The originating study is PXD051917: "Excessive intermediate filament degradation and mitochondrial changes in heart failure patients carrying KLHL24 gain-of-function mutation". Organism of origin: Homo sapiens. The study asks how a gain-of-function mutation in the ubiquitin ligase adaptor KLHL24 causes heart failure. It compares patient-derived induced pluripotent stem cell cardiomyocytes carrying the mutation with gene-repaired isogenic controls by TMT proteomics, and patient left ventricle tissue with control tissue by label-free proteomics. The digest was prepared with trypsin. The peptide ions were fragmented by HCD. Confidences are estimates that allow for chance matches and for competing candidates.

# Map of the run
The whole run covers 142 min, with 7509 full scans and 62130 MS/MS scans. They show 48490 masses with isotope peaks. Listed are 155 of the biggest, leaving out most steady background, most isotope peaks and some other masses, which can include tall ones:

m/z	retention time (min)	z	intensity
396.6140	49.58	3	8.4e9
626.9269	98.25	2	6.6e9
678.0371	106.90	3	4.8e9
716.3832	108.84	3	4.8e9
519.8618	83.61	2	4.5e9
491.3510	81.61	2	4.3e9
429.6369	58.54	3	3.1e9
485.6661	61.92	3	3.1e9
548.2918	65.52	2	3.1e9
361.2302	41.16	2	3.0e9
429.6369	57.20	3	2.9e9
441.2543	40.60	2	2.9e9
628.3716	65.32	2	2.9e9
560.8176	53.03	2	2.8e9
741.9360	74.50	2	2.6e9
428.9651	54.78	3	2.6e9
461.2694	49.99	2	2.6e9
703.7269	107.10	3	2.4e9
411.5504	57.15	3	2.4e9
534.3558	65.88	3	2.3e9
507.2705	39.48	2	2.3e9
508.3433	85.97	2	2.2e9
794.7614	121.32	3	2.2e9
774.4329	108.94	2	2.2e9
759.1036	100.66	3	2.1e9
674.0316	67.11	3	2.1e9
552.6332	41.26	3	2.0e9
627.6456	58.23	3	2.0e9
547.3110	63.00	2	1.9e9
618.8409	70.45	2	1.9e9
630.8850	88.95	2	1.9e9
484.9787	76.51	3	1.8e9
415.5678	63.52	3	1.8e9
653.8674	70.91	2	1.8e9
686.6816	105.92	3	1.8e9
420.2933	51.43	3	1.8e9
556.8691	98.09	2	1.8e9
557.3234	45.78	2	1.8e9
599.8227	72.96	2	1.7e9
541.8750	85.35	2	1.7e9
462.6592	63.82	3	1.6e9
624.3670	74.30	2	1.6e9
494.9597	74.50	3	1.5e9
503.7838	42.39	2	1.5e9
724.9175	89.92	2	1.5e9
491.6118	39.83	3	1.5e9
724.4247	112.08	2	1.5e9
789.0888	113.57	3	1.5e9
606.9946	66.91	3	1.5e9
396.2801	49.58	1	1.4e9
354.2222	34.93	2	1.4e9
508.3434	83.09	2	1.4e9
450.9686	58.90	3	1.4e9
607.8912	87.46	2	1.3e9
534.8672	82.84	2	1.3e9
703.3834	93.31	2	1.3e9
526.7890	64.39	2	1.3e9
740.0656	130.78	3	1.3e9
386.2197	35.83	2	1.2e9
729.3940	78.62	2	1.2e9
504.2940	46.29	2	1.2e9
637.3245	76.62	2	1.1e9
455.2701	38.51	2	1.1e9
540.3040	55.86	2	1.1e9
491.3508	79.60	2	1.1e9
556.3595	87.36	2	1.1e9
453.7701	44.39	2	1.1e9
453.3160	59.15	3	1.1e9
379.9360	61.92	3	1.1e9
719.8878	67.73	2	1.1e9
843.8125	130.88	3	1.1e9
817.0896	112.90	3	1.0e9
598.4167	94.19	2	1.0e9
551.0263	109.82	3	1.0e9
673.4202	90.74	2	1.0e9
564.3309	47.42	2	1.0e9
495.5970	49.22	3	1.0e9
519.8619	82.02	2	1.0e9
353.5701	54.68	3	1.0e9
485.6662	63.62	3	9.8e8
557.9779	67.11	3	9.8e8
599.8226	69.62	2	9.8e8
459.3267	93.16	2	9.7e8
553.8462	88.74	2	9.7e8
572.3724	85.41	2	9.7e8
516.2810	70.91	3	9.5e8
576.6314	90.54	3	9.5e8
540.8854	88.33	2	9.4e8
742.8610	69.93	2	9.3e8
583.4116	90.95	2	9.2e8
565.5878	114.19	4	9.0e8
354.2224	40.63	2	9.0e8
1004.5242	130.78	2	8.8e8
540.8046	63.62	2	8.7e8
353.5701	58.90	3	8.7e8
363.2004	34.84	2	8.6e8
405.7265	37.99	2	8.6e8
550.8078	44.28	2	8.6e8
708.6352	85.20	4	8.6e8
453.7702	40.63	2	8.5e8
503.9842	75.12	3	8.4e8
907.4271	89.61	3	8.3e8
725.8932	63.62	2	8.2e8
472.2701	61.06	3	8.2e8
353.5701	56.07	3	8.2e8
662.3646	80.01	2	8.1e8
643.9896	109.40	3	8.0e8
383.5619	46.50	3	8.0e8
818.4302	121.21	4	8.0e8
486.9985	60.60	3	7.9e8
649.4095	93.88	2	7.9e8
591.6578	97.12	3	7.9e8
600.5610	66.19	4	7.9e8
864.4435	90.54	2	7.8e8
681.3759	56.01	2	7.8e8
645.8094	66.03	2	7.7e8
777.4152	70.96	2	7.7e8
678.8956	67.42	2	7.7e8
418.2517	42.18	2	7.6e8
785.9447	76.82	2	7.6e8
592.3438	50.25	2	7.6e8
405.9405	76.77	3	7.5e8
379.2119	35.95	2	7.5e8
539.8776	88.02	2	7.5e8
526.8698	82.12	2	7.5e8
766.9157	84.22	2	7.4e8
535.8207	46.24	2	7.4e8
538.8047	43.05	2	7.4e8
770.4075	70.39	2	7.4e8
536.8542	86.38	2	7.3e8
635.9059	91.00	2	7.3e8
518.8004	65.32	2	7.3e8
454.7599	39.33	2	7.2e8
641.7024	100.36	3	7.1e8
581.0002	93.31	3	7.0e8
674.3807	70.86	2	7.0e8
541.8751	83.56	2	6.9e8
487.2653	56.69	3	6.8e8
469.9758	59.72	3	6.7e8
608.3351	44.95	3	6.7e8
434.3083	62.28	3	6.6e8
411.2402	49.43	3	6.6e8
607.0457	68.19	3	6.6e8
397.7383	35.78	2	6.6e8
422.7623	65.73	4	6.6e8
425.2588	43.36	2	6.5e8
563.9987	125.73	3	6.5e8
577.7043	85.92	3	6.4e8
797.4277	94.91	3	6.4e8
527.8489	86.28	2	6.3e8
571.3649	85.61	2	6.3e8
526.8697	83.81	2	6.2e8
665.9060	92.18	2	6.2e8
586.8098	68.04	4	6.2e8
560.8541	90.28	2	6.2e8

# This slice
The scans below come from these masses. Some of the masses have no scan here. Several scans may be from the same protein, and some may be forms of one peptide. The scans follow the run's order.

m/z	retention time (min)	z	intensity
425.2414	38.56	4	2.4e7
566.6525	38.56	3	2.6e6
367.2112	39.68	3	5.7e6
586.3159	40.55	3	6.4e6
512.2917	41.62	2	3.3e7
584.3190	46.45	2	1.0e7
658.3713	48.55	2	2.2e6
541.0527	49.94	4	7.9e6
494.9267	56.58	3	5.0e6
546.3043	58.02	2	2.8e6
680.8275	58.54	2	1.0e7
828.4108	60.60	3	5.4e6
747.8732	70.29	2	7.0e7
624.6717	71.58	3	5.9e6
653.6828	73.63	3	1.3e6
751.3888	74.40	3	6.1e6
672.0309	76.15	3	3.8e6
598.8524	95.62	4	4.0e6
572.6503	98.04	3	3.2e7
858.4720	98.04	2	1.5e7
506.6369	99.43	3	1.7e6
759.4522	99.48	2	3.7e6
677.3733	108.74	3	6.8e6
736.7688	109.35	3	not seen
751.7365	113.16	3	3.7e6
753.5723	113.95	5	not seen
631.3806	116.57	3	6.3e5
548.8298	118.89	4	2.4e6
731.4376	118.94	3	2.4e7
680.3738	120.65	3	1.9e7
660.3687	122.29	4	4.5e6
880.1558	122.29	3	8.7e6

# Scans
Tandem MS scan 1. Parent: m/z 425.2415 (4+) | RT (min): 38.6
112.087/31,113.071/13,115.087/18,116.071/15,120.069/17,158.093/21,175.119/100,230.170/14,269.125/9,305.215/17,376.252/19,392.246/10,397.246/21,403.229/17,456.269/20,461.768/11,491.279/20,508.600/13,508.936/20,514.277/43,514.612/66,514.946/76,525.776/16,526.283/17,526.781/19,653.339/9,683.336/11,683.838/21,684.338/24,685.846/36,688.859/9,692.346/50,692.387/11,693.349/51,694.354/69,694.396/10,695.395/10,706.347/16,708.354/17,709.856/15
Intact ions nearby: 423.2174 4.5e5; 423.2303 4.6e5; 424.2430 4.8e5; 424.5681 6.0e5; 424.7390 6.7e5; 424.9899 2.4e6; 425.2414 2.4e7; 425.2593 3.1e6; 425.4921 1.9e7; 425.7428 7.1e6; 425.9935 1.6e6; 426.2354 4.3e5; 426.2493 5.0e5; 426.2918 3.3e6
Rank 1: [TMTpro]-ADREEGK[TMTpro]ER (99%)
Matched peaks:
m/z 112.087: R-NH3 immonium
m/z 158.093: y1-NH3
m/z 175.119: y1
m/z 305.215: tag ion
m/z 376.252: b1
m/z 397.246: y4(2+)
m/z 403.229: y7(3+)
m/z 461.768: y5(2+)
m/z 491.279: b2
m/z 653.339: y8-NH3(2+)

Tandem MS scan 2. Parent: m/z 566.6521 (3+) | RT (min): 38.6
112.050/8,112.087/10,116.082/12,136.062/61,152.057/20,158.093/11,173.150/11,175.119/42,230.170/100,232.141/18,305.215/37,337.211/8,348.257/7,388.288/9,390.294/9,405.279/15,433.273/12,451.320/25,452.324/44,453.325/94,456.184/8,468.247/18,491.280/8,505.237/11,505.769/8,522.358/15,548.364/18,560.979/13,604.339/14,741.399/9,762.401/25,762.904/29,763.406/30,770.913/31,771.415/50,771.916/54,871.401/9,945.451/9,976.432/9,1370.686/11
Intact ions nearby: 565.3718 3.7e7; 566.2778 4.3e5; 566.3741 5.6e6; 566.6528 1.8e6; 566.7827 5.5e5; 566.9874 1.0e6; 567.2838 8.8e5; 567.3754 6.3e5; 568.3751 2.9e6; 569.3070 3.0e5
Rank 1: [TMTpro]-ADREEGK[TMTpro]ER (90%)
Matched peaks:
m/z 112.087: R-NH3 immonium
m/z 158.093: y1-NH3
m/z 175.119: y1
m/z 305.215: tag ion
m/z 348.257: a1
m/z 491.280: b2
m/z 560.979: precursor-NH3(3+)
m/z 604.339: y7(2+)
m/z 945.451: b6-NH3

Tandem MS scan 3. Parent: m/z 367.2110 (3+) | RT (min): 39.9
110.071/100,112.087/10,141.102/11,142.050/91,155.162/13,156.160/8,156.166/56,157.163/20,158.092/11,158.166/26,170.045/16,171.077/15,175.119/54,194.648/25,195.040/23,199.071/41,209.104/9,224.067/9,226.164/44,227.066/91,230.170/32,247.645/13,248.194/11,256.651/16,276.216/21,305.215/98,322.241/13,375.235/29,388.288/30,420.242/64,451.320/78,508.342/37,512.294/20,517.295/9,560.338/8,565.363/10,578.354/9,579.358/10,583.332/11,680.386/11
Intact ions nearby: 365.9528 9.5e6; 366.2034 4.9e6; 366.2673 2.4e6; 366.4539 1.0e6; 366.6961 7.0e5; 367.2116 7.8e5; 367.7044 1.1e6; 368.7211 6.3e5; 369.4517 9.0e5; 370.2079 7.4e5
Rank 1: [TMTpro]-DPAHTVR (99%)
Matched peaks:
m/z 110.071: H immonium
m/z 112.087: R-NH3 immonium
m/z 158.092: y1-NH3
m/z 175.119: y1
m/z 247.645: y4-H2O(2+)
m/z 256.651: y4(2+)
m/z 305.215: tag ion
m/z 375.235: y3
m/z 420.242: b1
m/z 512.294: y4
m/z 517.295: b2
m/z 560.338: a3
m/z 583.332: y5
m/z 680.386: y6

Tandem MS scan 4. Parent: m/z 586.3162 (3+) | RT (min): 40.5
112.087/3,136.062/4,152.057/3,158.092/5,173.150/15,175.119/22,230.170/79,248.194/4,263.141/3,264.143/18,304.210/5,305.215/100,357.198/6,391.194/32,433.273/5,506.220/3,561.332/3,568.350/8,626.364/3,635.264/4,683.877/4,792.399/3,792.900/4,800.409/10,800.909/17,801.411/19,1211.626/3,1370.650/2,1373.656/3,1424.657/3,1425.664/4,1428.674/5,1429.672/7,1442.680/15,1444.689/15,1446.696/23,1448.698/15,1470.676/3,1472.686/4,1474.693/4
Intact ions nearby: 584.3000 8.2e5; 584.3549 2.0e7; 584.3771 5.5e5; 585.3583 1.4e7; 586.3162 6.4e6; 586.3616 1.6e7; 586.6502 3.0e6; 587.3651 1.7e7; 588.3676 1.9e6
Rank 1: [TMTpro]-QQK[TMTpro]EEDSER (99%)
Matched peaks:
m/z 112.087: R-NH3 immonium
m/z 158.092: y1-NH3
m/z 175.119: y1
m/z 305.215: tag ion
m/z 391.194: y3
m/z 433.273: b1
m/z 506.220: y4
m/z 561.332: b2
m/z 626.364: b5(2+)
m/z 635.264: y5
m/z 683.877: b6(2+)

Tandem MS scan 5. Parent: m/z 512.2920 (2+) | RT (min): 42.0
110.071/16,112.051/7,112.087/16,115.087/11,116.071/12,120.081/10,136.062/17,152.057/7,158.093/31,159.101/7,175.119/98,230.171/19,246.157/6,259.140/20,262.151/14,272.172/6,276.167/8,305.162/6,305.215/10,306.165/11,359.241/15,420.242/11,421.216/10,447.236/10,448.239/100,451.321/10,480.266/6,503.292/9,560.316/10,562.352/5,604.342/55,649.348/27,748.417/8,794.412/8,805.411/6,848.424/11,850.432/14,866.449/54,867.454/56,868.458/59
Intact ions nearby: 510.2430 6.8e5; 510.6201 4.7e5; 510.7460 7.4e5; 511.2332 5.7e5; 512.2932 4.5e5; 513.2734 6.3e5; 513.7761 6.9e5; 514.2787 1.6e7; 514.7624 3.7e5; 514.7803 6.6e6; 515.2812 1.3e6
Rank 1: [TMTpro]-DTAGVTR (99%)
Matched peaks:
m/z 112.087: R-NH3 immonium
m/z 158.093: y1-NH3
m/z 175.119: y1
m/z 259.140: y2-NH3
m/z 276.167: y2
m/z 305.215: tag ion
m/z 420.242: b1
m/z 503.292: y5
m/z 604.342: y6
m/z 649.348: b4
m/z 748.417: b5

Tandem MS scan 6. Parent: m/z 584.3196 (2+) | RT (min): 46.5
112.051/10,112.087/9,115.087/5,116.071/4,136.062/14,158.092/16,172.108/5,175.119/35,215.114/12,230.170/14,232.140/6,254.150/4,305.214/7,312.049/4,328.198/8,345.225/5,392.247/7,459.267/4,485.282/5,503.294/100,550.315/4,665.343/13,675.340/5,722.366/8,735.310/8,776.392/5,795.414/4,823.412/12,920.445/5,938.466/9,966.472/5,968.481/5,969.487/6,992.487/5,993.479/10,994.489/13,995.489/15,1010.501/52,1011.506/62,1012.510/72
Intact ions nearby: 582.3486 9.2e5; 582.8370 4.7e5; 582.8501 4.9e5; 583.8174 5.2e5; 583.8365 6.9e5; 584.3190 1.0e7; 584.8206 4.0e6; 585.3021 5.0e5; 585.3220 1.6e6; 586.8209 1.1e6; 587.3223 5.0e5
Rank 1: [TMTpro]-STGDGTLGR (99%)
Matched peaks:
m/z 112.087: R-NH3 immonium
m/z 158.092: y1-NH3
m/z 175.119: y1
m/z 215.114: y2-NH3
m/z 232.140: y2
m/z 305.214: tag ion
m/z 328.198: y3-NH3
m/z 345.225: y3
m/z 392.247: b1
m/z 485.282: y5-H2O
m/z 503.294: y5
m/z 550.315: b3
m/z 665.343: b4
m/z 675.340: y7
m/z 722.366: b5
m/z 776.392: y8
m/z 795.414: a6
m/z 823.412: b6

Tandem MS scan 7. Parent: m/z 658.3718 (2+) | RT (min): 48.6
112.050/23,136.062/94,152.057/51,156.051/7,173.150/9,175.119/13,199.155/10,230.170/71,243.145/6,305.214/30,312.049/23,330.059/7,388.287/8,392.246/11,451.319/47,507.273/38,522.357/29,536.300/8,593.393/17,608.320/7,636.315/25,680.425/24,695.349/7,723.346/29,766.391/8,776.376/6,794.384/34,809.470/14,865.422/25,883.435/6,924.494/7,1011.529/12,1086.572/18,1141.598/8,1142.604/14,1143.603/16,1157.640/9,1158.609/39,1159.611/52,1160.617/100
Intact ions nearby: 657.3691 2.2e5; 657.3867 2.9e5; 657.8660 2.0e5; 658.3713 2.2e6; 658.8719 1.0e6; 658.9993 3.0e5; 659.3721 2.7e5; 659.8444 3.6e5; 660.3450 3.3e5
Rank 1: [TMTpro]-SDESAAK[TMTpro] (99%)
Matched peaks:
m/z 305.214: tag ion
m/z 392.246: b1
m/z 451.319: y1
m/z 507.273: b2
m/z 522.357: y2
m/z 593.393: y3
m/z 608.320: a3
m/z 636.315: b3
m/z 680.425: y4
m/z 695.349: a4
m/z 723.346: b4
m/z 766.391: a5
m/z 776.376: b5-H2O
m/z 794.384: b5
m/z 809.470: y5
m/z 865.422: b6
m/z 924.494: y6

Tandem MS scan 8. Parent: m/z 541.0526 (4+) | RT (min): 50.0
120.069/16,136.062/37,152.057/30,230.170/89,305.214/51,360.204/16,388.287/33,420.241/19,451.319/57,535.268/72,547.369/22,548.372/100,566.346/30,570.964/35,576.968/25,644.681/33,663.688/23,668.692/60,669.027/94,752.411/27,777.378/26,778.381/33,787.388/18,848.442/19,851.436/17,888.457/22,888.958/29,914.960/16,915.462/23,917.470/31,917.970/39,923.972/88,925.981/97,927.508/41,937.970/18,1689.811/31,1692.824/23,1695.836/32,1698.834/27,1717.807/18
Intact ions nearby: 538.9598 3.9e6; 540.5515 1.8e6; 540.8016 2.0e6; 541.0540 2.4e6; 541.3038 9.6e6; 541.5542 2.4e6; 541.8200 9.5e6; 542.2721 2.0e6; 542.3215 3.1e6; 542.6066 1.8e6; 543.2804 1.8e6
Rank 1: [TMTpro]-REEEK[TMTpro]EGEDK[TMTpro] (90%)
Matched peaks:
m/z 305.214: tag ion
m/z 360.204: b3(2+)
m/z 451.319: y1
m/z 566.346: y2
m/z 570.964: b9(3+)
m/z 752.411: y4
m/z 848.442: b4

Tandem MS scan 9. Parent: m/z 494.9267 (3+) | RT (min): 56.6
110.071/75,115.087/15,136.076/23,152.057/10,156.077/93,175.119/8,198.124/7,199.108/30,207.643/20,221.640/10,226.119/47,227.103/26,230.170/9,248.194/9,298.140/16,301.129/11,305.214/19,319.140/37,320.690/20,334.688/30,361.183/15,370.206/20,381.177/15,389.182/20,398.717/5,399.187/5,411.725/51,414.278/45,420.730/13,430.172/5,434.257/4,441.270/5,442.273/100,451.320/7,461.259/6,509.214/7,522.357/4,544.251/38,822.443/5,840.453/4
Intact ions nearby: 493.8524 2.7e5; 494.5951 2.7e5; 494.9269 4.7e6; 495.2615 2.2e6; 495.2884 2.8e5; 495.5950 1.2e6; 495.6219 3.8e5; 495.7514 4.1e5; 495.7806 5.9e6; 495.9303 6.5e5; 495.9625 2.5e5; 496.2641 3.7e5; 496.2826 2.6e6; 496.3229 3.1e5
Rank 1: [TMTpro]-HPEATVPQYH (99%)
Matched peaks:
m/z 110.071: H immonium
m/z 136.076: Y immonium
m/z 156.077: y1
m/z 198.124: int(PQ-CO)
m/z 199.108: int(PE-CO)
m/z 221.640: b1(2+)
m/z 226.119: int(PQ)
m/z 227.103: int(PE)
m/z 298.140: int(PEA)
m/z 301.129: y2-H2O
m/z 305.214: tag ion
m/z 319.140: y2
m/z 334.688: b3(2+)
m/z 370.206: b4(2+)
m/z 389.182: int(PQY)
m/z 399.187: int(PEAT)
m/z 411.725: b5-H2O(2+)
m/z 414.278: a1
m/z 420.730: b5(2+)
m/z 430.172: y3-NH3
m/z 442.273: b1
m/z 461.259: b6-H2O(2+)
m/z 544.251: y4
m/z 822.443: b5-H2O
m/z 840.453: b5

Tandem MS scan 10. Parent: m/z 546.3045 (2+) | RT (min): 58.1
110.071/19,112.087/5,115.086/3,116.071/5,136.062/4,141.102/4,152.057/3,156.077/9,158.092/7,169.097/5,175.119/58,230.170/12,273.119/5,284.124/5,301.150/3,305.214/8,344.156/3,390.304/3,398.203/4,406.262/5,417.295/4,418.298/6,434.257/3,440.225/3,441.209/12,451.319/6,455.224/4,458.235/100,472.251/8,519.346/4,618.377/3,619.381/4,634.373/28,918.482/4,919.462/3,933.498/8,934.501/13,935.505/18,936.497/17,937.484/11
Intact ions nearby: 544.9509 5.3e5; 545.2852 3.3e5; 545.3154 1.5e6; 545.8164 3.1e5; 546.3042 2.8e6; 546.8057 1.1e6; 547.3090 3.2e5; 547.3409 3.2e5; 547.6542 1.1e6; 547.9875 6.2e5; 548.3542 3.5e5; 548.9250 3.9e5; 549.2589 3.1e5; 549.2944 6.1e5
Rank 1: [TMTpro]-TLDPADR (85%)
Matched peaks:
m/z 112.087: R-NH3 immonium
m/z 141.102: int(PA-CO)
m/z 158.092: y1-NH3
m/z 169.097: int(PA)
m/z 175.119: y1
m/z 273.119: y2-NH3
m/z 284.124: int(DPA)
m/z 305.214: tag ion
m/z 344.156: y3-NH3
m/z 406.262: b1
m/z 440.225: y4-H2O
m/z 441.209: y4-NH3
m/z 458.235: y4
m/z 519.346: b2
m/z 634.373: b3

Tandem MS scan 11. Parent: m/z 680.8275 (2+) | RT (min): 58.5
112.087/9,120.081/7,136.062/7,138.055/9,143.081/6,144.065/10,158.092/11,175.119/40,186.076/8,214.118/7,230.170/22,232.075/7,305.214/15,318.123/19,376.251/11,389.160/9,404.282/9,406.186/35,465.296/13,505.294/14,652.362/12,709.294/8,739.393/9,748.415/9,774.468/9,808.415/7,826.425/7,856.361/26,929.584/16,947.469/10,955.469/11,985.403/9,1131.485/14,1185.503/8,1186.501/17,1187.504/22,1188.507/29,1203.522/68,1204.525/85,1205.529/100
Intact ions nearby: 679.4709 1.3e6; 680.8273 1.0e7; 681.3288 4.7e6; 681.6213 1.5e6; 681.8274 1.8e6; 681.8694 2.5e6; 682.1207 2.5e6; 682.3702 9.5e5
Rank 1: [TMTpro]-VYSEDGAC[Carbamidomethyl]R (45%)
Matched peaks:
m/z 112.087: R-NH3 immonium
m/z 158.092: y1-NH3
m/z 175.119: y1
m/z 305.214: tag ion
m/z 318.123: y2-NH3
m/z 389.160: y3-NH3
m/z 404.282: b1
m/z 406.186: y3
m/z 955.469: b6

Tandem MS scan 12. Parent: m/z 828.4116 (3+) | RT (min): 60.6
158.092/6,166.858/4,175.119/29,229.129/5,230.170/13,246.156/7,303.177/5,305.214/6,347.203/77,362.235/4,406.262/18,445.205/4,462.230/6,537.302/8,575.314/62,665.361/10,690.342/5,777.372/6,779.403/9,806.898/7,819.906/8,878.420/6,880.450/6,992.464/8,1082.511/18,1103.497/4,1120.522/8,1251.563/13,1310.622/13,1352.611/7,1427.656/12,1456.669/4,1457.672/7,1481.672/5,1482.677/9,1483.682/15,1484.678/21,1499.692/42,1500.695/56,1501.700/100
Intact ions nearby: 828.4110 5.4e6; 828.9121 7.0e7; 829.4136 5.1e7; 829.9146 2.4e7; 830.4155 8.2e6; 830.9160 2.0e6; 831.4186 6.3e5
Rank 1: no peptide assigned
Seems to contain ions of: [TMTpro]-TMQNTSDLDTAR, charge 2, m/z 828.91; its peaks: y1 175.119, y2 246.156, y3 347.203, y4 462.230, b2 537.302, y5 575.314, b3 665.361, y6 690.342, y7 777.372, b4 779.403, y8 878.420, b5 880.450, y9 992.464, b7 1082.511, y10 1120.522, y11 1251.563, b9 1310.622

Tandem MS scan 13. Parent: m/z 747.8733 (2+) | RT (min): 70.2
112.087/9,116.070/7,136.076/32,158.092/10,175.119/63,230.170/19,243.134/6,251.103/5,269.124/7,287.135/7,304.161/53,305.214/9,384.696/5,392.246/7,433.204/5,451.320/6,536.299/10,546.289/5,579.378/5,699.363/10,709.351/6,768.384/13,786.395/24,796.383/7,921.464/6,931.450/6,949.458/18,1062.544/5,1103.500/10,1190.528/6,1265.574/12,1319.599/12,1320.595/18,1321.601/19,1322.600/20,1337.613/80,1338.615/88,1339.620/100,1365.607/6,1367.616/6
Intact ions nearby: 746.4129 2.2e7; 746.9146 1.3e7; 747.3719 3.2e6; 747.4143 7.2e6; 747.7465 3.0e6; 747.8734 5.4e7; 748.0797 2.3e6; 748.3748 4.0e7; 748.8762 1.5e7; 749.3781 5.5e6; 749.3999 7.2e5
Rank 1: [TMTpro]-SGSYSYLEER (99%)
Matched peaks:
m/z 112.087: R-NH3 immonium
m/z 136.076: Y immonium
m/z 158.092: y1-NH3
m/z 175.119: y1
m/z 287.135: y2-NH3
m/z 304.161: y2
m/z 305.214: tag ion
m/z 392.246: b1
m/z 433.204: y3
m/z 536.299: b3
m/z 546.289: y4
m/z 699.363: b4
m/z 709.351: y5
m/z 768.384: b5-H2O
m/z 786.395: b5
m/z 796.383: y6
m/z 921.464: a6
m/z 931.450: b6-H2O
m/z 949.458: b6
m/z 1062.544: b7
m/z 1103.500: y9

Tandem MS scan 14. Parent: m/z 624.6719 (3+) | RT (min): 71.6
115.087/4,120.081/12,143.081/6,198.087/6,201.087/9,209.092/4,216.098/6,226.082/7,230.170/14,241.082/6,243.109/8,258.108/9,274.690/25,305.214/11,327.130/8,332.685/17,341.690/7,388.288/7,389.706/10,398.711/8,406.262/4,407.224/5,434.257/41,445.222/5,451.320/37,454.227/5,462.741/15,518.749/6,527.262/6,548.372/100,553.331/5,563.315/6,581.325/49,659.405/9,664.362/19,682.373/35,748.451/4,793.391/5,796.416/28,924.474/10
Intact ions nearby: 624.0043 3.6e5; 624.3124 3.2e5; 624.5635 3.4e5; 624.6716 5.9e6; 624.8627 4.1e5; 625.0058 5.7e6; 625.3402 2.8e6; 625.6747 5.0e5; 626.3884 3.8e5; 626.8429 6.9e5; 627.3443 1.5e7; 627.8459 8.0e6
Rank 1: [TMTpro]-EFTNQEAAEPK[TMTpro] (99%)
Matched peaks:
m/z 115.087: int(AA-CO)
m/z 120.081: F immonium
m/z 143.081: int(AA)
m/z 198.087: int(TN-H2O)
m/z 201.087: int(EA)
m/z 216.098: int(TN)
m/z 243.109: int(NQ)
m/z 258.108: int(QE)
m/z 274.690: y2(2+)
m/z 305.214: tag ion
m/z 406.262: a1
m/z 434.257: b1
m/z 451.320: y1
m/z 548.372: y2
m/z 553.331: a2
m/z 563.315: b2-H2O
m/z 581.325: b2
m/z 659.405: y3-H2O
m/z 664.362: b3-H2O
m/z 682.373: b3
m/z 748.451: y4
m/z 796.416: b4
m/z 924.474: b5

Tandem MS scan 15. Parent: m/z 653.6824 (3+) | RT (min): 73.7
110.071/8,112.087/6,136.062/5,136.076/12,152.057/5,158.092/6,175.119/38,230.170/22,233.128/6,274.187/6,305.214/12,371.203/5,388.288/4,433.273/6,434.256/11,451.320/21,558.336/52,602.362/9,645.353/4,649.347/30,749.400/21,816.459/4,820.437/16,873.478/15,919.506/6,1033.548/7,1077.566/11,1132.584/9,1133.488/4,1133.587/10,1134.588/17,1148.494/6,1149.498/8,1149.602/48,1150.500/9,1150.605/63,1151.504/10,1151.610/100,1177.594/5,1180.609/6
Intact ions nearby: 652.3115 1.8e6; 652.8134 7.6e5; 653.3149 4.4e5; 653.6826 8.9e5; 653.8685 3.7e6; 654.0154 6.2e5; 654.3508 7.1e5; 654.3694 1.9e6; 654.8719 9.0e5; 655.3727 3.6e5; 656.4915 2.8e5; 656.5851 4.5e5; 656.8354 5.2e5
Rank 1: [TMTpro]-QTDPYQEDNLK[TMTpro] (90%)
Matched peaks:
m/z 136.076: Y immonium
m/z 274.187: y2-NH3(2+)
m/z 305.214: tag ion
m/z 433.273: b1
m/z 451.320: y1
m/z 649.347: b3
m/z 1033.548: y6-NH3
Probable co-eluting peptide: [TMTpro]-ELSDAVNVR, charge 2, m/z 653.87; its peaks: y1 175.119, y5 558.336, b4 749.400, b5 820.437, y8 873.478, b6 919.506

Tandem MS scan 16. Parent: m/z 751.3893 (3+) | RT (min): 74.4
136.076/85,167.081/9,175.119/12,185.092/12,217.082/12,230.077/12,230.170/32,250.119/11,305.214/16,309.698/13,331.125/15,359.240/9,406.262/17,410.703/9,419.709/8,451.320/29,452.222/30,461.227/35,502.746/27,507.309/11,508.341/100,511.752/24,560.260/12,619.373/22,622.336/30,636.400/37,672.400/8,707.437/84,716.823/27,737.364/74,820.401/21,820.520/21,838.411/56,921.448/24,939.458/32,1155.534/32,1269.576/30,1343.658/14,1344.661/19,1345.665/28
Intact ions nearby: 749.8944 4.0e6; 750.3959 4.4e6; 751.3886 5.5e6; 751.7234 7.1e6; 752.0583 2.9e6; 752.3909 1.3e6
Rank 1: [TMTpro]-TTDDTTTDNYIAQGK[TMTpro] (99%)
Matched peaks:
m/z 136.076: Y immonium
m/z 217.082: int(TD)
m/z 230.077: int(DN)
m/z 305.214: tag ion
m/z 331.125: int(TDN)
m/z 406.262: b1
m/z 451.320: y1
m/z 507.309: b2
m/z 508.341: y2
m/z 619.373: y3-NH3
m/z 622.336: b3
m/z 636.400: y3
m/z 707.437: y4
m/z 737.364: b4
m/z 820.401: b5-H2O
m/z 820.520: y5
m/z 838.411: b5
m/z 921.448: b6-H2O
m/z 939.458: b6
m/z 1155.534: b8
m/z 1269.576: b9

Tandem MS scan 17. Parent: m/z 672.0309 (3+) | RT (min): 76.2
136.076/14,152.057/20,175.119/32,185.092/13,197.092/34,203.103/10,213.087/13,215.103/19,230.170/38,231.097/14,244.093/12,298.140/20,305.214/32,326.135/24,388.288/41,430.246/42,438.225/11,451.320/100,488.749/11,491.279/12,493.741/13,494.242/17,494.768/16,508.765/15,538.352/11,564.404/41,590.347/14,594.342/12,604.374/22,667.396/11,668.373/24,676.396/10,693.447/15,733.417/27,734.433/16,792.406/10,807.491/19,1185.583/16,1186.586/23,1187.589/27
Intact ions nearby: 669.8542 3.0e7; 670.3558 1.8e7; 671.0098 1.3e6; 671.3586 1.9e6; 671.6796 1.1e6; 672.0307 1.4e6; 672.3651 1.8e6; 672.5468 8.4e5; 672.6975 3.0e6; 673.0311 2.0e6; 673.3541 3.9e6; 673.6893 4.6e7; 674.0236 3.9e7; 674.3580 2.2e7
Rank 1: [Acetyl]-ATEGGGK[TMTpro]EMNEIK[TMTpro] (90%)
Matched peaks:
m/z 197.092: b2-H2O
m/z 215.103: b2
m/z 244.093: int(EGG)
m/z 305.214: tag ion
m/z 326.135: b3-H2O
m/z 451.320: y1
m/z 564.404: y2
m/z 604.374: int(GGGK[TMTpro])
m/z 676.396: int(GGK[TMTpro]E)
m/z 693.447: y3
m/z 807.491: y4

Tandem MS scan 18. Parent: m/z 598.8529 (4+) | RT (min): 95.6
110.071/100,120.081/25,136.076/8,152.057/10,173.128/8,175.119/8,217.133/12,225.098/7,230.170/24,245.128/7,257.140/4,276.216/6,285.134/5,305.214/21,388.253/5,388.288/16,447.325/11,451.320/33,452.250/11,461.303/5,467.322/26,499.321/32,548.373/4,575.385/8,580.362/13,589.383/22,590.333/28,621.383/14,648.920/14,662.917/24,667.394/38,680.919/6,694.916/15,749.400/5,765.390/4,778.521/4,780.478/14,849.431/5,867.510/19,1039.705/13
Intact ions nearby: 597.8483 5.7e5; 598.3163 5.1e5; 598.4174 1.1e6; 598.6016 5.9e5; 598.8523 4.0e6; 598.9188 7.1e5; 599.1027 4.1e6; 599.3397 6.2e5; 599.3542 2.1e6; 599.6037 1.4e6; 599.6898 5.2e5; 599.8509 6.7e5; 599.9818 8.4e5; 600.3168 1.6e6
Rank 1: [TMTpro]-M[Oxidation]IK[TMTpro]PFFHSLSEK[TMTpro] (99%)
Matched peaks:
m/z 110.071: H immonium
m/z 120.081: F immonium
m/z 217.133: int(PF-CO)
m/z 225.098: int(HS)
m/z 245.128: int(PF)
m/z 257.140: int(FH-CO)
m/z 285.134: int(FH)
m/z 305.214: tag ion
m/z 451.320: y1
m/z 452.250: b1
m/z 499.321: b3(2+)
m/z 580.362: y2
m/z 621.383: b5(2+)
m/z 667.394: y3
m/z 694.916: b6(2+)
m/z 780.478: y4
m/z 867.510: y5

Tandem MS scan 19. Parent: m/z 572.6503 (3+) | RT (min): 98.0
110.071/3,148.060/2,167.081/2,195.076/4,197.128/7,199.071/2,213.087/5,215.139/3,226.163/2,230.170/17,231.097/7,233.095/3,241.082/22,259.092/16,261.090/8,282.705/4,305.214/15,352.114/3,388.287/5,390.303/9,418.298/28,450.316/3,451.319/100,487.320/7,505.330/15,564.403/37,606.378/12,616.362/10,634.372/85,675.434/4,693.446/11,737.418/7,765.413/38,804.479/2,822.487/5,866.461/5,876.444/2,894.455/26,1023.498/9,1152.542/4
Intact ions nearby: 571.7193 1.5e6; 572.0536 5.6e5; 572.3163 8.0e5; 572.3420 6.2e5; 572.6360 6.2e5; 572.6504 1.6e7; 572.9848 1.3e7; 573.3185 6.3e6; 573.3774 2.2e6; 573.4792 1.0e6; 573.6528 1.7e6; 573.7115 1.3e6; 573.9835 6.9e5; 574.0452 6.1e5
Rank 1: [TMTpro]-ISEMEEELK[TMTpro] (99%)
Matched peaks:
m/z 226.163: y1(2+)
m/z 231.097: int(EE-CO)
m/z 233.095: int(EM-CO)
m/z 241.082: int(EE-H2O)
m/z 259.092: int(EE)
m/z 261.090: int(EM)
m/z 282.705: y2(2+)
m/z 305.214: tag ion
m/z 390.303: a1
m/z 418.298: b1
m/z 451.319: y1
m/z 487.320: b2-H2O
m/z 505.330: b2
m/z 564.403: y2
m/z 606.378: a3
m/z 616.362: b3-H2O
m/z 634.372: b3
m/z 675.434: y3-H2O
m/z 693.446: y3
m/z 737.418: a4
m/z 765.413: b4
m/z 804.479: y4-H2O
m/z 822.487: y4
m/z 866.461: a5
m/z 876.444: b5-H2O
m/z 894.455: b5
m/z 1023.498: b6
m/z 1152.542: b7

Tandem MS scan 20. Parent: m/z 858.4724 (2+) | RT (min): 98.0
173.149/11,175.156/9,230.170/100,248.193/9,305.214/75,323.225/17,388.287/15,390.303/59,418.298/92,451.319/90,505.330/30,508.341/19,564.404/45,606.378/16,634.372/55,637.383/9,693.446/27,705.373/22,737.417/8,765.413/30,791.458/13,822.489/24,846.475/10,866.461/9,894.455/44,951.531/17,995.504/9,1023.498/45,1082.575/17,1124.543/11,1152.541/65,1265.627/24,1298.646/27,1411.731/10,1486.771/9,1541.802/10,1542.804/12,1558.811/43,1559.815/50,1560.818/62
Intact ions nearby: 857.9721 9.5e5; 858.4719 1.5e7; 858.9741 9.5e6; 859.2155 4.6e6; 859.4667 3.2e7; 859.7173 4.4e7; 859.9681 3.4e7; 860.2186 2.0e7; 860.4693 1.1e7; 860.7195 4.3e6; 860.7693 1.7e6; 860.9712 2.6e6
Same neutral mass as scan 19, in a different charge state and at about the same time. Recurring here: scan 19's b4, b5, b6, b7, y1, y2, y3 and y4.
Rank 1: [TMTpro]-ISEMEEELK[TMTpro] (99%)
Matched peaks:
m/z 305.214: tag ion
m/z 390.303: a1
m/z 418.298: b1
m/z 451.319: y1
m/z 505.330: b2
m/z 564.404: y2
m/z 606.378: a3
m/z 634.372: b3
m/z 693.446: y3
m/z 737.417: a4
m/z 765.413: b4
m/z 822.489: y4
m/z 866.461: a5
m/z 894.455: b5
m/z 951.531: y5
m/z 995.504: a6
m/z 1023.498: b6
m/z 1082.575: y6
m/z 1124.543: a7
m/z 1152.541: b7
m/z 1265.627: b8
m/z 1298.646: y8

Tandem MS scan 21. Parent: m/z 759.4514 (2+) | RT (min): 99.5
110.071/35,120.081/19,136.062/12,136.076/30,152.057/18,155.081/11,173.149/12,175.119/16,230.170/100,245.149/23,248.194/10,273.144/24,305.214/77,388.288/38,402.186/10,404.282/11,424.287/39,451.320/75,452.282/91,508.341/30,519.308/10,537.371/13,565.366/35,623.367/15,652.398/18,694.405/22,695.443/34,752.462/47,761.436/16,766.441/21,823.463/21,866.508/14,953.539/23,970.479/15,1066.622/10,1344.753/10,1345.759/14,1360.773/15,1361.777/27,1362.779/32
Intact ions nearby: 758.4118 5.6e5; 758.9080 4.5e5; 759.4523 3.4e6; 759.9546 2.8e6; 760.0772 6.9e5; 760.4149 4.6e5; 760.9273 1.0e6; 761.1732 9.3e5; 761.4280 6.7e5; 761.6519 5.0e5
Rank 1: [TMTpro]-FISNGPFK[TMTpro] (99%)
Matched peaks:
m/z 120.081: F immonium
m/z 155.081: int(GP)
m/z 305.214: tag ion
m/z 424.287: a1
m/z 451.320: y1
m/z 452.282: b1
m/z 537.371: a2
m/z 565.366: b2
m/z 652.398: b3
m/z 695.443: y3
m/z 752.462: y4
m/z 766.441: b4
m/z 823.463: b5
m/z 866.508: y5
m/z 953.539: y6
m/z 1066.622: y7

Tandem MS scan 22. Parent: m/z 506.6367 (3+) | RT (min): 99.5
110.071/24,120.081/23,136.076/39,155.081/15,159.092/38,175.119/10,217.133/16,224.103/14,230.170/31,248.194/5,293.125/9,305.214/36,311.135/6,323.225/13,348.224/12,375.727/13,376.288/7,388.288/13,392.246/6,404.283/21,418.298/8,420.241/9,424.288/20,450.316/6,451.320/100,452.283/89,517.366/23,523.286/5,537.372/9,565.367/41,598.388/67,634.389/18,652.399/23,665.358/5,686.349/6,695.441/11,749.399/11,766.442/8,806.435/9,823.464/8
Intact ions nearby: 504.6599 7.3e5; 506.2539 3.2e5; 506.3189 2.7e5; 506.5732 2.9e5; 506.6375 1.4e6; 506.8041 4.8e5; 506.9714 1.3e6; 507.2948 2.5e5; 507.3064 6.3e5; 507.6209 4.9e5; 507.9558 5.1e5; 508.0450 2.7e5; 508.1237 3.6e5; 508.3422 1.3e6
The same neutral mass as scan 21, in a different charge state and at about the same time. Recurring here: that scan's b1, b2, b3, b4, b5, y1 and y3.
Rank 1: [TMTpro]-FISNGPFK[TMTpro] (99%)
Matched peaks:
m/z 120.081: F immonium
m/z 155.081: int(GP)
m/z 305.214: tag ion
m/z 348.224: y3(2+)
m/z 424.288: a1
m/z 451.320: y1
m/z 452.283: b1
m/z 537.372: a2
m/z 565.367: b2
m/z 598.388: y2
m/z 634.389: b3-H2O
m/z 652.399: b3
m/z 695.441: y3
m/z 766.442: b4
m/z 806.435: b5-NH3
m/z 823.464: b5

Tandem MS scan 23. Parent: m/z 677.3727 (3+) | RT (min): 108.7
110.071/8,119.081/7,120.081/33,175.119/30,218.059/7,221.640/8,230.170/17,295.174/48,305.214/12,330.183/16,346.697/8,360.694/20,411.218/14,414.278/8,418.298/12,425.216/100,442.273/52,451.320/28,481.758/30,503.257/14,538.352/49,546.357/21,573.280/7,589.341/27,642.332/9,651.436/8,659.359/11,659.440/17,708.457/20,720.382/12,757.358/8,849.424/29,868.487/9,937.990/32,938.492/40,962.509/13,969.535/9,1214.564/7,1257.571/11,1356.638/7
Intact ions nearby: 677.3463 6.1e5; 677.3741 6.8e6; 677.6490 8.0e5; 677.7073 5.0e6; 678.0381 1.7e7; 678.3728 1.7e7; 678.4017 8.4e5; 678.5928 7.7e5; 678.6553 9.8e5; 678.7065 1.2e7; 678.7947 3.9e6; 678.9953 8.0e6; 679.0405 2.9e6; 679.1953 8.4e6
Rank 1: [TMTpro]-HFMELVTC[Carbamidomethyl]GLSK[TMTpro] (99%)
Matched peaks:
m/z 110.071: H immonium
m/z 120.081: F immonium
m/z 218.059: int(C[Carbamidomethyl]G)
m/z 221.640: b1(2+)
m/z 295.174: b2(2+)
m/z 305.214: tag ion
m/z 360.694: b3(2+)
m/z 414.278: a1
m/z 425.216: b4(2+)
m/z 442.273: b1
m/z 451.320: y1
m/z 481.758: b5(2+)
m/z 538.352: y2
m/z 589.341: b2
m/z 651.436: y3
m/z 708.457: y4
m/z 720.382: b3
m/z 849.424: b4
m/z 868.487: y5
m/z 962.509: b5
m/z 969.535: y6

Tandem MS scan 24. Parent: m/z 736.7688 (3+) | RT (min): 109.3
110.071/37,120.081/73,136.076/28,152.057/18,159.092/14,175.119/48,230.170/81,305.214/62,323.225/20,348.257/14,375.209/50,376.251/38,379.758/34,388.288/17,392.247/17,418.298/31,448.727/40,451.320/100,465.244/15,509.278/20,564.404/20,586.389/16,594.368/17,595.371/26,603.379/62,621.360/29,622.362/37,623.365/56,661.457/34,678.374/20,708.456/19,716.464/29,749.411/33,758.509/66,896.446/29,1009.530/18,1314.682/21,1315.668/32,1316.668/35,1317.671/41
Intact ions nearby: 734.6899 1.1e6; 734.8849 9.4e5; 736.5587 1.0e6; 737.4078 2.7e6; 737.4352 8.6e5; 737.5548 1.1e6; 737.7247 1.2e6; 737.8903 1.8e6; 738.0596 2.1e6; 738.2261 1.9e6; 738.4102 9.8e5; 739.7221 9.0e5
Rank 1: [TMTpro]-ASTNAM[Oxidation]LISAGLPPLK[TMTpro] (99%)
Matched peaks:
m/z 305.214: tag ion
m/z 348.257: a1
m/z 376.251: b1
m/z 379.758: y4(2+)
m/z 451.320: y1
m/z 564.404: y2
m/z 661.457: y3
m/z 678.374: b4
m/z 749.411: b5
m/z 758.509: y4
m/z 896.446: b6
m/z 1009.530: b7

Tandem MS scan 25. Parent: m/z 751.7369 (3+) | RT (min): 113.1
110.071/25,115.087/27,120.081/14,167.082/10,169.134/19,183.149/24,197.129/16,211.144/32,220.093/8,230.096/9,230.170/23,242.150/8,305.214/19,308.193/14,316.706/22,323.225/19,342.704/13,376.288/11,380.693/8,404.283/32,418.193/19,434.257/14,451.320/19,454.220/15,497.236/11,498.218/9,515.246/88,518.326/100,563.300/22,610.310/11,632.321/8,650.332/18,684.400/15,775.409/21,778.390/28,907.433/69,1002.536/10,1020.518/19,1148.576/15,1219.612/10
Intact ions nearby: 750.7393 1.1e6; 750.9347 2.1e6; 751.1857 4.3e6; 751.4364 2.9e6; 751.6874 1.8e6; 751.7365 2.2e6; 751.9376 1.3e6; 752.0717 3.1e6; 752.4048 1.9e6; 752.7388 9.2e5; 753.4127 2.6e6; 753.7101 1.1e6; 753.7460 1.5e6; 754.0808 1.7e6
Rank 1: [TMTpro]-EESQELQAPVPLLPPTNS (99%)
Matched peaks:
m/z 220.093: y2
m/z 305.214: tag ion
m/z 418.193: y4
m/z 434.257: b1
m/z 497.236: y5-H2O
m/z 498.218: y5-NH3
m/z 515.246: y5
m/z 563.300: b2
m/z 632.321: b3-H2O
m/z 650.332: b3
m/z 778.390: b4
m/z 907.433: b5
m/z 1020.518: b6
m/z 1148.576: b7
m/z 1219.612: b8

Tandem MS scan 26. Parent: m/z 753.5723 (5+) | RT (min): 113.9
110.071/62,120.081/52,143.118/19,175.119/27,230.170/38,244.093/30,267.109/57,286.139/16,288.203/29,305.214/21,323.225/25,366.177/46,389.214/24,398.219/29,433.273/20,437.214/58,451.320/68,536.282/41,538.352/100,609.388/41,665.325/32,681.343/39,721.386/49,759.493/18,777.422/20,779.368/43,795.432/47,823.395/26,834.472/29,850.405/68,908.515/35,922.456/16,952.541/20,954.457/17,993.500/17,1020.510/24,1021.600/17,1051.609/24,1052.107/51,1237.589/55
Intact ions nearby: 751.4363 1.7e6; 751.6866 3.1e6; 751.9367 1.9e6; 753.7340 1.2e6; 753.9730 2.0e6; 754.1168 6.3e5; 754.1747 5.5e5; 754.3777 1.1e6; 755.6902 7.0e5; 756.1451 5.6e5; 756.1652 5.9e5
Rank 1: [Acetyl]-SHVAVENALGLDQQFAGLDLNSSDNQSGGSTASK[TMTpro] (90%)
Matched peaks:
m/z 110.071: H immonium
m/z 120.081: F immonium
m/z 244.093: int(EN)
m/z 267.109: b2
m/z 286.139: int(GLD)
m/z 305.214: tag ion
m/z 366.177: b3
m/z 437.214: b4
m/z 451.320: y1
m/z 536.282: b5
m/z 538.352: y2
m/z 609.388: y3
m/z 665.325: b6
m/z 779.368: b7
m/z 850.405: b8
m/z 1020.510: b10

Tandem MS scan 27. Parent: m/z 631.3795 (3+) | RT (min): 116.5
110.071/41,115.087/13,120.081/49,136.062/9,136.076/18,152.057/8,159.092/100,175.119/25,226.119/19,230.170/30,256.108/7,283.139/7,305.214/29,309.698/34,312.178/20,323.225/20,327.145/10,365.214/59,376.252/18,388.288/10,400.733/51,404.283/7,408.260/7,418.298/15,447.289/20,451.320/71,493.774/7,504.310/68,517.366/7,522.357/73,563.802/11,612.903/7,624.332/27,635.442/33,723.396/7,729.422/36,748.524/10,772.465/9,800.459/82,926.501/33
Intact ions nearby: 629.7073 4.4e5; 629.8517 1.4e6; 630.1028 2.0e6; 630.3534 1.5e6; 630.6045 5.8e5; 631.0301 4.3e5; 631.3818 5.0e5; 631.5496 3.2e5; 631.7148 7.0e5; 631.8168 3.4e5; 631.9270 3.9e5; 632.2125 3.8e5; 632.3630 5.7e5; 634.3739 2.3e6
Rank 1: [TMTpro]-AAGPQAWSALLAK[TMTpro] (99%)
Matched peaks:
m/z 159.092: W immonium
m/z 226.119: int(PQ)
m/z 283.139: int(GPQ)
m/z 305.214: tag ion
m/z 376.252: b1
m/z 447.289: b2
m/z 451.320: y1
m/z 504.310: b3
m/z 522.357: y2
m/z 635.442: y3
m/z 729.422: b5
m/z 748.524: y4
m/z 772.465: a6
m/z 800.459: b6

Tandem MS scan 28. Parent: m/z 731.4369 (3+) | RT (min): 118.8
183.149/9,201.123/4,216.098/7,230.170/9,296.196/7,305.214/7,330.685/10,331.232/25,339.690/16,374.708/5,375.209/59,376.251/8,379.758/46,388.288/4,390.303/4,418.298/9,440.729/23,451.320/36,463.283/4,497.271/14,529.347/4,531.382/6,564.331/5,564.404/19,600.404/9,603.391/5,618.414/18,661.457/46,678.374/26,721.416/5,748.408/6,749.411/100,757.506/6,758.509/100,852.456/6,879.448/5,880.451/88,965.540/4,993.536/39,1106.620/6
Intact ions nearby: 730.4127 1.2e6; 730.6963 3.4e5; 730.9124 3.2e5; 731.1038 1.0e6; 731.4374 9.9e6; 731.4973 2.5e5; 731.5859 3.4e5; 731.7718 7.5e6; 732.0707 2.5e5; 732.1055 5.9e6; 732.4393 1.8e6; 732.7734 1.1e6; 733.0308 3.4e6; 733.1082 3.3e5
Compared with scan 24, this peptide measures about 16.00 Da lighter. Shared peaks include scan 24's b1, b4, b5, y1, y2, y3, y4 and y4(2+). Shifted by that mass: that scan's b6 to 880.451, b7 to 993.536.
Rank 1: [TMTpro]-ASTNAMLISAGLPPLK[TMTpro] (99%)
Matched peaks:
m/z 201.123: int(IS)
m/z 216.098: int(TN)
m/z 305.214: tag ion
m/z 331.232: y3(2+)
m/z 376.251: b1
m/z 379.758: y4(2+)
m/z 451.320: y1
m/z 463.283: b2
m/z 564.331: b3
m/z 564.404: y2
m/z 661.457: y3
m/z 678.374: b4
m/z 721.416: a5
m/z 749.411: b5
m/z 758.509: y4
m/z 852.456: a6
m/z 880.451: b6
m/z 965.540: a7
m/z 993.536: b7
m/z 1106.620: b8

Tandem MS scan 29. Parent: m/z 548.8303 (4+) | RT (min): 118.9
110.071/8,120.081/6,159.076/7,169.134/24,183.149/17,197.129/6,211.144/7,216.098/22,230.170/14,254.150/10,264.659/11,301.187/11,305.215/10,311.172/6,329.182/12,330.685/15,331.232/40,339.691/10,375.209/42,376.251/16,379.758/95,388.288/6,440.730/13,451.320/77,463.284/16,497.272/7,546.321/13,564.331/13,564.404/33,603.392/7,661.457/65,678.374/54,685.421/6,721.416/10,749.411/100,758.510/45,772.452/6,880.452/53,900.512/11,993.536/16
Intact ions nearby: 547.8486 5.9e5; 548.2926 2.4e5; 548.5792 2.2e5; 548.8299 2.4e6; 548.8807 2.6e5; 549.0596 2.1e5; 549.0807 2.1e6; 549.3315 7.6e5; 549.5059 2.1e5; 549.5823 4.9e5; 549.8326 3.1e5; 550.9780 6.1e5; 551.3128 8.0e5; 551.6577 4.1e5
Same neutral mass as scan 28, at another charge and at about the same time. The peaks in common include scan 28's b6, b7, y1, y2, y3, y3(2+), y4 and y4(2+).
Rank 1: [TMTpro]-ASTNAMLISAGLPPLK[TMTpro] (99%)
Matched peaks:
m/z 159.076: int(SA)
m/z 183.149: int(LP-CO)
m/z 211.144: int(LP)
m/z 216.098: int(TN)
m/z 305.215: tag ion
m/z 329.182: int(ISAG)
m/z 331.232: y3(2+)
m/z 376.251: b1
m/z 379.758: y4(2+)
m/z 451.320: y1
m/z 463.284: b2
m/z 546.321: b3-H2O
m/z 564.331: b3
m/z 564.404: y2
m/z 661.457: y3
m/z 678.374: b4
m/z 721.416: a5
m/z 749.411: b5
m/z 758.510: y4
m/z 880.452: b6
m/z 900.512: y15-NH3(2+)
m/z 993.536: b7

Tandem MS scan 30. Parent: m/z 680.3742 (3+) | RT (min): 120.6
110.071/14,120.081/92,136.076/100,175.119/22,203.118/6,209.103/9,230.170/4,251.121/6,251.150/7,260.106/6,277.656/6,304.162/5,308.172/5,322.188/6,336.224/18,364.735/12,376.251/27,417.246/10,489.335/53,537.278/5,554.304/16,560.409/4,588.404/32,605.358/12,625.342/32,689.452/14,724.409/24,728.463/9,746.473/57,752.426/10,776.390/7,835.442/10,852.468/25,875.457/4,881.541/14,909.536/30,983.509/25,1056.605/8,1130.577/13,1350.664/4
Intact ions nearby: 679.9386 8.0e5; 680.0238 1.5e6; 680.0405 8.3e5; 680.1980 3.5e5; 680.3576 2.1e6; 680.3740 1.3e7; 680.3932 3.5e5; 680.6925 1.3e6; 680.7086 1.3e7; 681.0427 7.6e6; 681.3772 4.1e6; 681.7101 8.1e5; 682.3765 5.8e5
Rank 1: [TMTpro]-ALVTGYFMQVAHLER (99%)
Matched peaks:
m/z 110.071: H immonium
m/z 120.081: F immonium
m/z 136.076: Y immonium
m/z 175.119: y1
m/z 209.103: int(AH)
m/z 251.150: int(HL)
m/z 260.106: int(MQ)
m/z 277.656: y4(2+)
m/z 304.162: y2
m/z 308.172: int(VAH)
m/z 322.188: int(AHL)
m/z 376.251: b1
m/z 417.246: y3
m/z 489.335: b2
m/z 537.278: y4-NH3
m/z 554.304: y4
m/z 560.409: a3
m/z 588.404: b3
m/z 625.342: y5
m/z 689.452: b4
m/z 724.409: y6
m/z 728.463: b5-H2O
m/z 746.473: b5
m/z 835.442: y7-NH3
m/z 852.468: y7
m/z 881.541: a6
m/z 909.536: b6
m/z 983.509: y8
m/z 1056.605: b7
m/z 1130.577: y9
m/z 1350.664: y11
Probable co-eluting peptide: [TMTpro]-AASAFFTYVSLSQEGR, charge 3, m/z 680.02; its peaks: b4 605.358, b5 752.426, y7 776.390, y8 875.457

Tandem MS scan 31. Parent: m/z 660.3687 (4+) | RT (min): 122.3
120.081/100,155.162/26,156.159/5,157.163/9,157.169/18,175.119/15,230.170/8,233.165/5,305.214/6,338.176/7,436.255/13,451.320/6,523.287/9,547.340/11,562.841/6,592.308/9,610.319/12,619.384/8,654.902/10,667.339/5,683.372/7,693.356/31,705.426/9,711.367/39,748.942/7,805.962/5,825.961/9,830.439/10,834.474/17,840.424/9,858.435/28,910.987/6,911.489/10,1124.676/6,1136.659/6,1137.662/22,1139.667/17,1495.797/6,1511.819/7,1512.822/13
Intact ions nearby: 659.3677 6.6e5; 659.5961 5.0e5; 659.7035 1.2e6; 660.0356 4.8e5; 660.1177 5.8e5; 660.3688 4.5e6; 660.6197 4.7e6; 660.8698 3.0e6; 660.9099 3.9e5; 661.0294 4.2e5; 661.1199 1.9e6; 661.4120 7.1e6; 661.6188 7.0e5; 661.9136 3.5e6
Rank 1: [TMTpro]-MSSTFIGNSTAIQELFK[TMTpro]R (99%)
Matched peaks:
m/z 120.081: F immonium
m/z 175.119: y1
m/z 305.214: tag ion
m/z 436.255: b1
m/z 523.287: b2
m/z 562.841: y6(2+)
m/z 592.308: b3-H2O
m/z 610.319: b3
m/z 619.384: y7(2+)
m/z 654.902: y8(2+)
m/z 683.372: a4
m/z 693.356: b4-H2O
m/z 705.426: y9(2+)
m/z 711.367: b4
m/z 748.942: y10(2+)
m/z 805.962: y11(2+)
m/z 825.961: y12-NH3(2+)
m/z 830.439: a5
m/z 834.474: y12(2+)
m/z 840.424: b5-H2O
m/z 858.435: b5
m/z 1124.676: y6

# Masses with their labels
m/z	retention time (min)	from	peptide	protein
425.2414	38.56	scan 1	[TMTpro]-ADREEGK[TMTpro]ER	PQBP1
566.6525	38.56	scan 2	[TMTpro]-ADREEGK[TMTpro]ER	PQBP1
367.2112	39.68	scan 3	[TMTpro]-DPAHTVR	PUM3
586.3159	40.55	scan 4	[TMTpro]-QQK[TMTpro]EEDSER	LRRFIP1 (or a close relative)
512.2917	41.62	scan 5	[TMTpro]-DTAGVTR	PPP1R12A
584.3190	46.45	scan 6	[TMTpro]-STGDGTLGR	LRRFIP1
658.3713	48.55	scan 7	[TMTpro]-SDESAAK[TMTpro]	PUM3
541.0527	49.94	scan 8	[TMTpro]-REEEK[TMTpro]EGEDK[TMTpro]	PPP1R12A
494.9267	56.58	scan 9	[TMTpro]-HPEATVPQYH	ITGA7
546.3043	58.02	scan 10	[TMTpro]-TLDPADR	ITGA7
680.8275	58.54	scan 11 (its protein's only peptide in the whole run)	[TMTpro]-VYSEDGAC[Carbamidomethyl]R (only a guess)	GRB7, if the peptide is right (rests on one peptide)
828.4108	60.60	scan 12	unknown	-
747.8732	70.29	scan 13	[TMTpro]-SGSYSYLEER	PPP1R12A
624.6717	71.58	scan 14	[TMTpro]-EFTNQEAAEPK[TMTpro]	LRRFIP1
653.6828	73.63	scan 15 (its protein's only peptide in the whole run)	[TMTpro]-QTDPYQEDNLK[TMTpro]	AZI2 (rests on one peptide)
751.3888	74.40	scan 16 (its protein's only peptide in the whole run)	[TMTpro]-TTDDTTTDNYIAQGK[TMTpro]	TRMT1L (rests on one peptide)
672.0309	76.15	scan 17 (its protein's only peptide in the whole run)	[Acetyl]-ATEGGGK[TMTpro]EMNEIK[TMTpro]	WDR20 (rests on one peptide)
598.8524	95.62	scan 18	[TMTpro]-M[Oxidation]IK[TMTpro]PFFHSLSEK[TMTpro]	TXN
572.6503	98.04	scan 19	[TMTpro]-ISEMEEELK[TMTpro]	PPP1R12A
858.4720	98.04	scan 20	[TMTpro]-ISEMEEELK[TMTpro]	PPP1R12A
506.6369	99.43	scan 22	[TMTpro]-FISNGPFK[TMTpro]	CDH11
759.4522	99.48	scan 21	[TMTpro]-FISNGPFK[TMTpro]	CDH11
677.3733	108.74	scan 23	[TMTpro]-HFMELVTC[Carbamidomethyl]GLSK[TMTpro]	MRPS31
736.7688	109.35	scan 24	[TMTpro]-ASTNAM[Oxidation]LISAGLPPLK[TMTpro]	DHX15
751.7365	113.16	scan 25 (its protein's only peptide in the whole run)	[TMTpro]-EESQELQAPVPLLPPTNS	LRRC10 (rests on one peptide)
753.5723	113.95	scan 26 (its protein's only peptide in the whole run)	[Acetyl]-SHVAVENALGLDQQFAGLDLNSSDNQSGGSTASK[TMTpro]	DDX3X (rests on one peptide)
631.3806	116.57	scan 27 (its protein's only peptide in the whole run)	[TMTpro]-AAGPQAWSALLAK[TMTpro]	DGKZ (rests on one peptide)
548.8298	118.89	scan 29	[TMTpro]-ASTNAMLISAGLPPLK[TMTpro]	DHX15
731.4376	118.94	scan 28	[TMTpro]-ASTNAMLISAGLPPLK[TMTpro]	DHX15
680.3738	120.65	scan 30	[TMTpro]-ALVTGYFMQVAHLER	DHX15
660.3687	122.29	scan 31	[TMTpro]-MSSTFIGNSTAIQELFK[TMTpro]R	TUBB3
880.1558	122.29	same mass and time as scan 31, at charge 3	[TMTpro]-MSSTFIGNSTAIQELFK[TMTpro]R	TUBB3

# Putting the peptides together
- Scans 3 and 7: 2 peptides of Pumilio homolog 3 (PUM3, Q15397). These scans cover residues 100-106 and 450-456 of its 648 residues.
- Scans 4, 6 and 14: 3 peptides of Leucine-rich repeat flightless-interacting protein 1 (LRRFIP1, Q32MZ4). These scans cover residues 48-56, 290-298 and 475-485 of its 808 residues. 1 of the peptides could also come from a close relative.
- Scans 5, 8, 13, 19 and 20: 4 peptides of Protein phosphatase 1 regulatory subunit 12A (PPP1R12A, O14974). These scans cover residues 463-469, 825-834, 908-917 and 994-1002 of its 1030 residues.
- Scans 9 and 10: 2 peptides of Integrin alpha-7 (ITGA7, Q13683). These scans cover residues 287-293 and 1114-1123 of its 1181 residues.
- Scans 24, 28, 29 and 30: 2 peptides of ATP-dependent RNA helicase DHX15 (DHX15, O43143). These scans cover residues 63-78 and 692-706 of its 795 residues.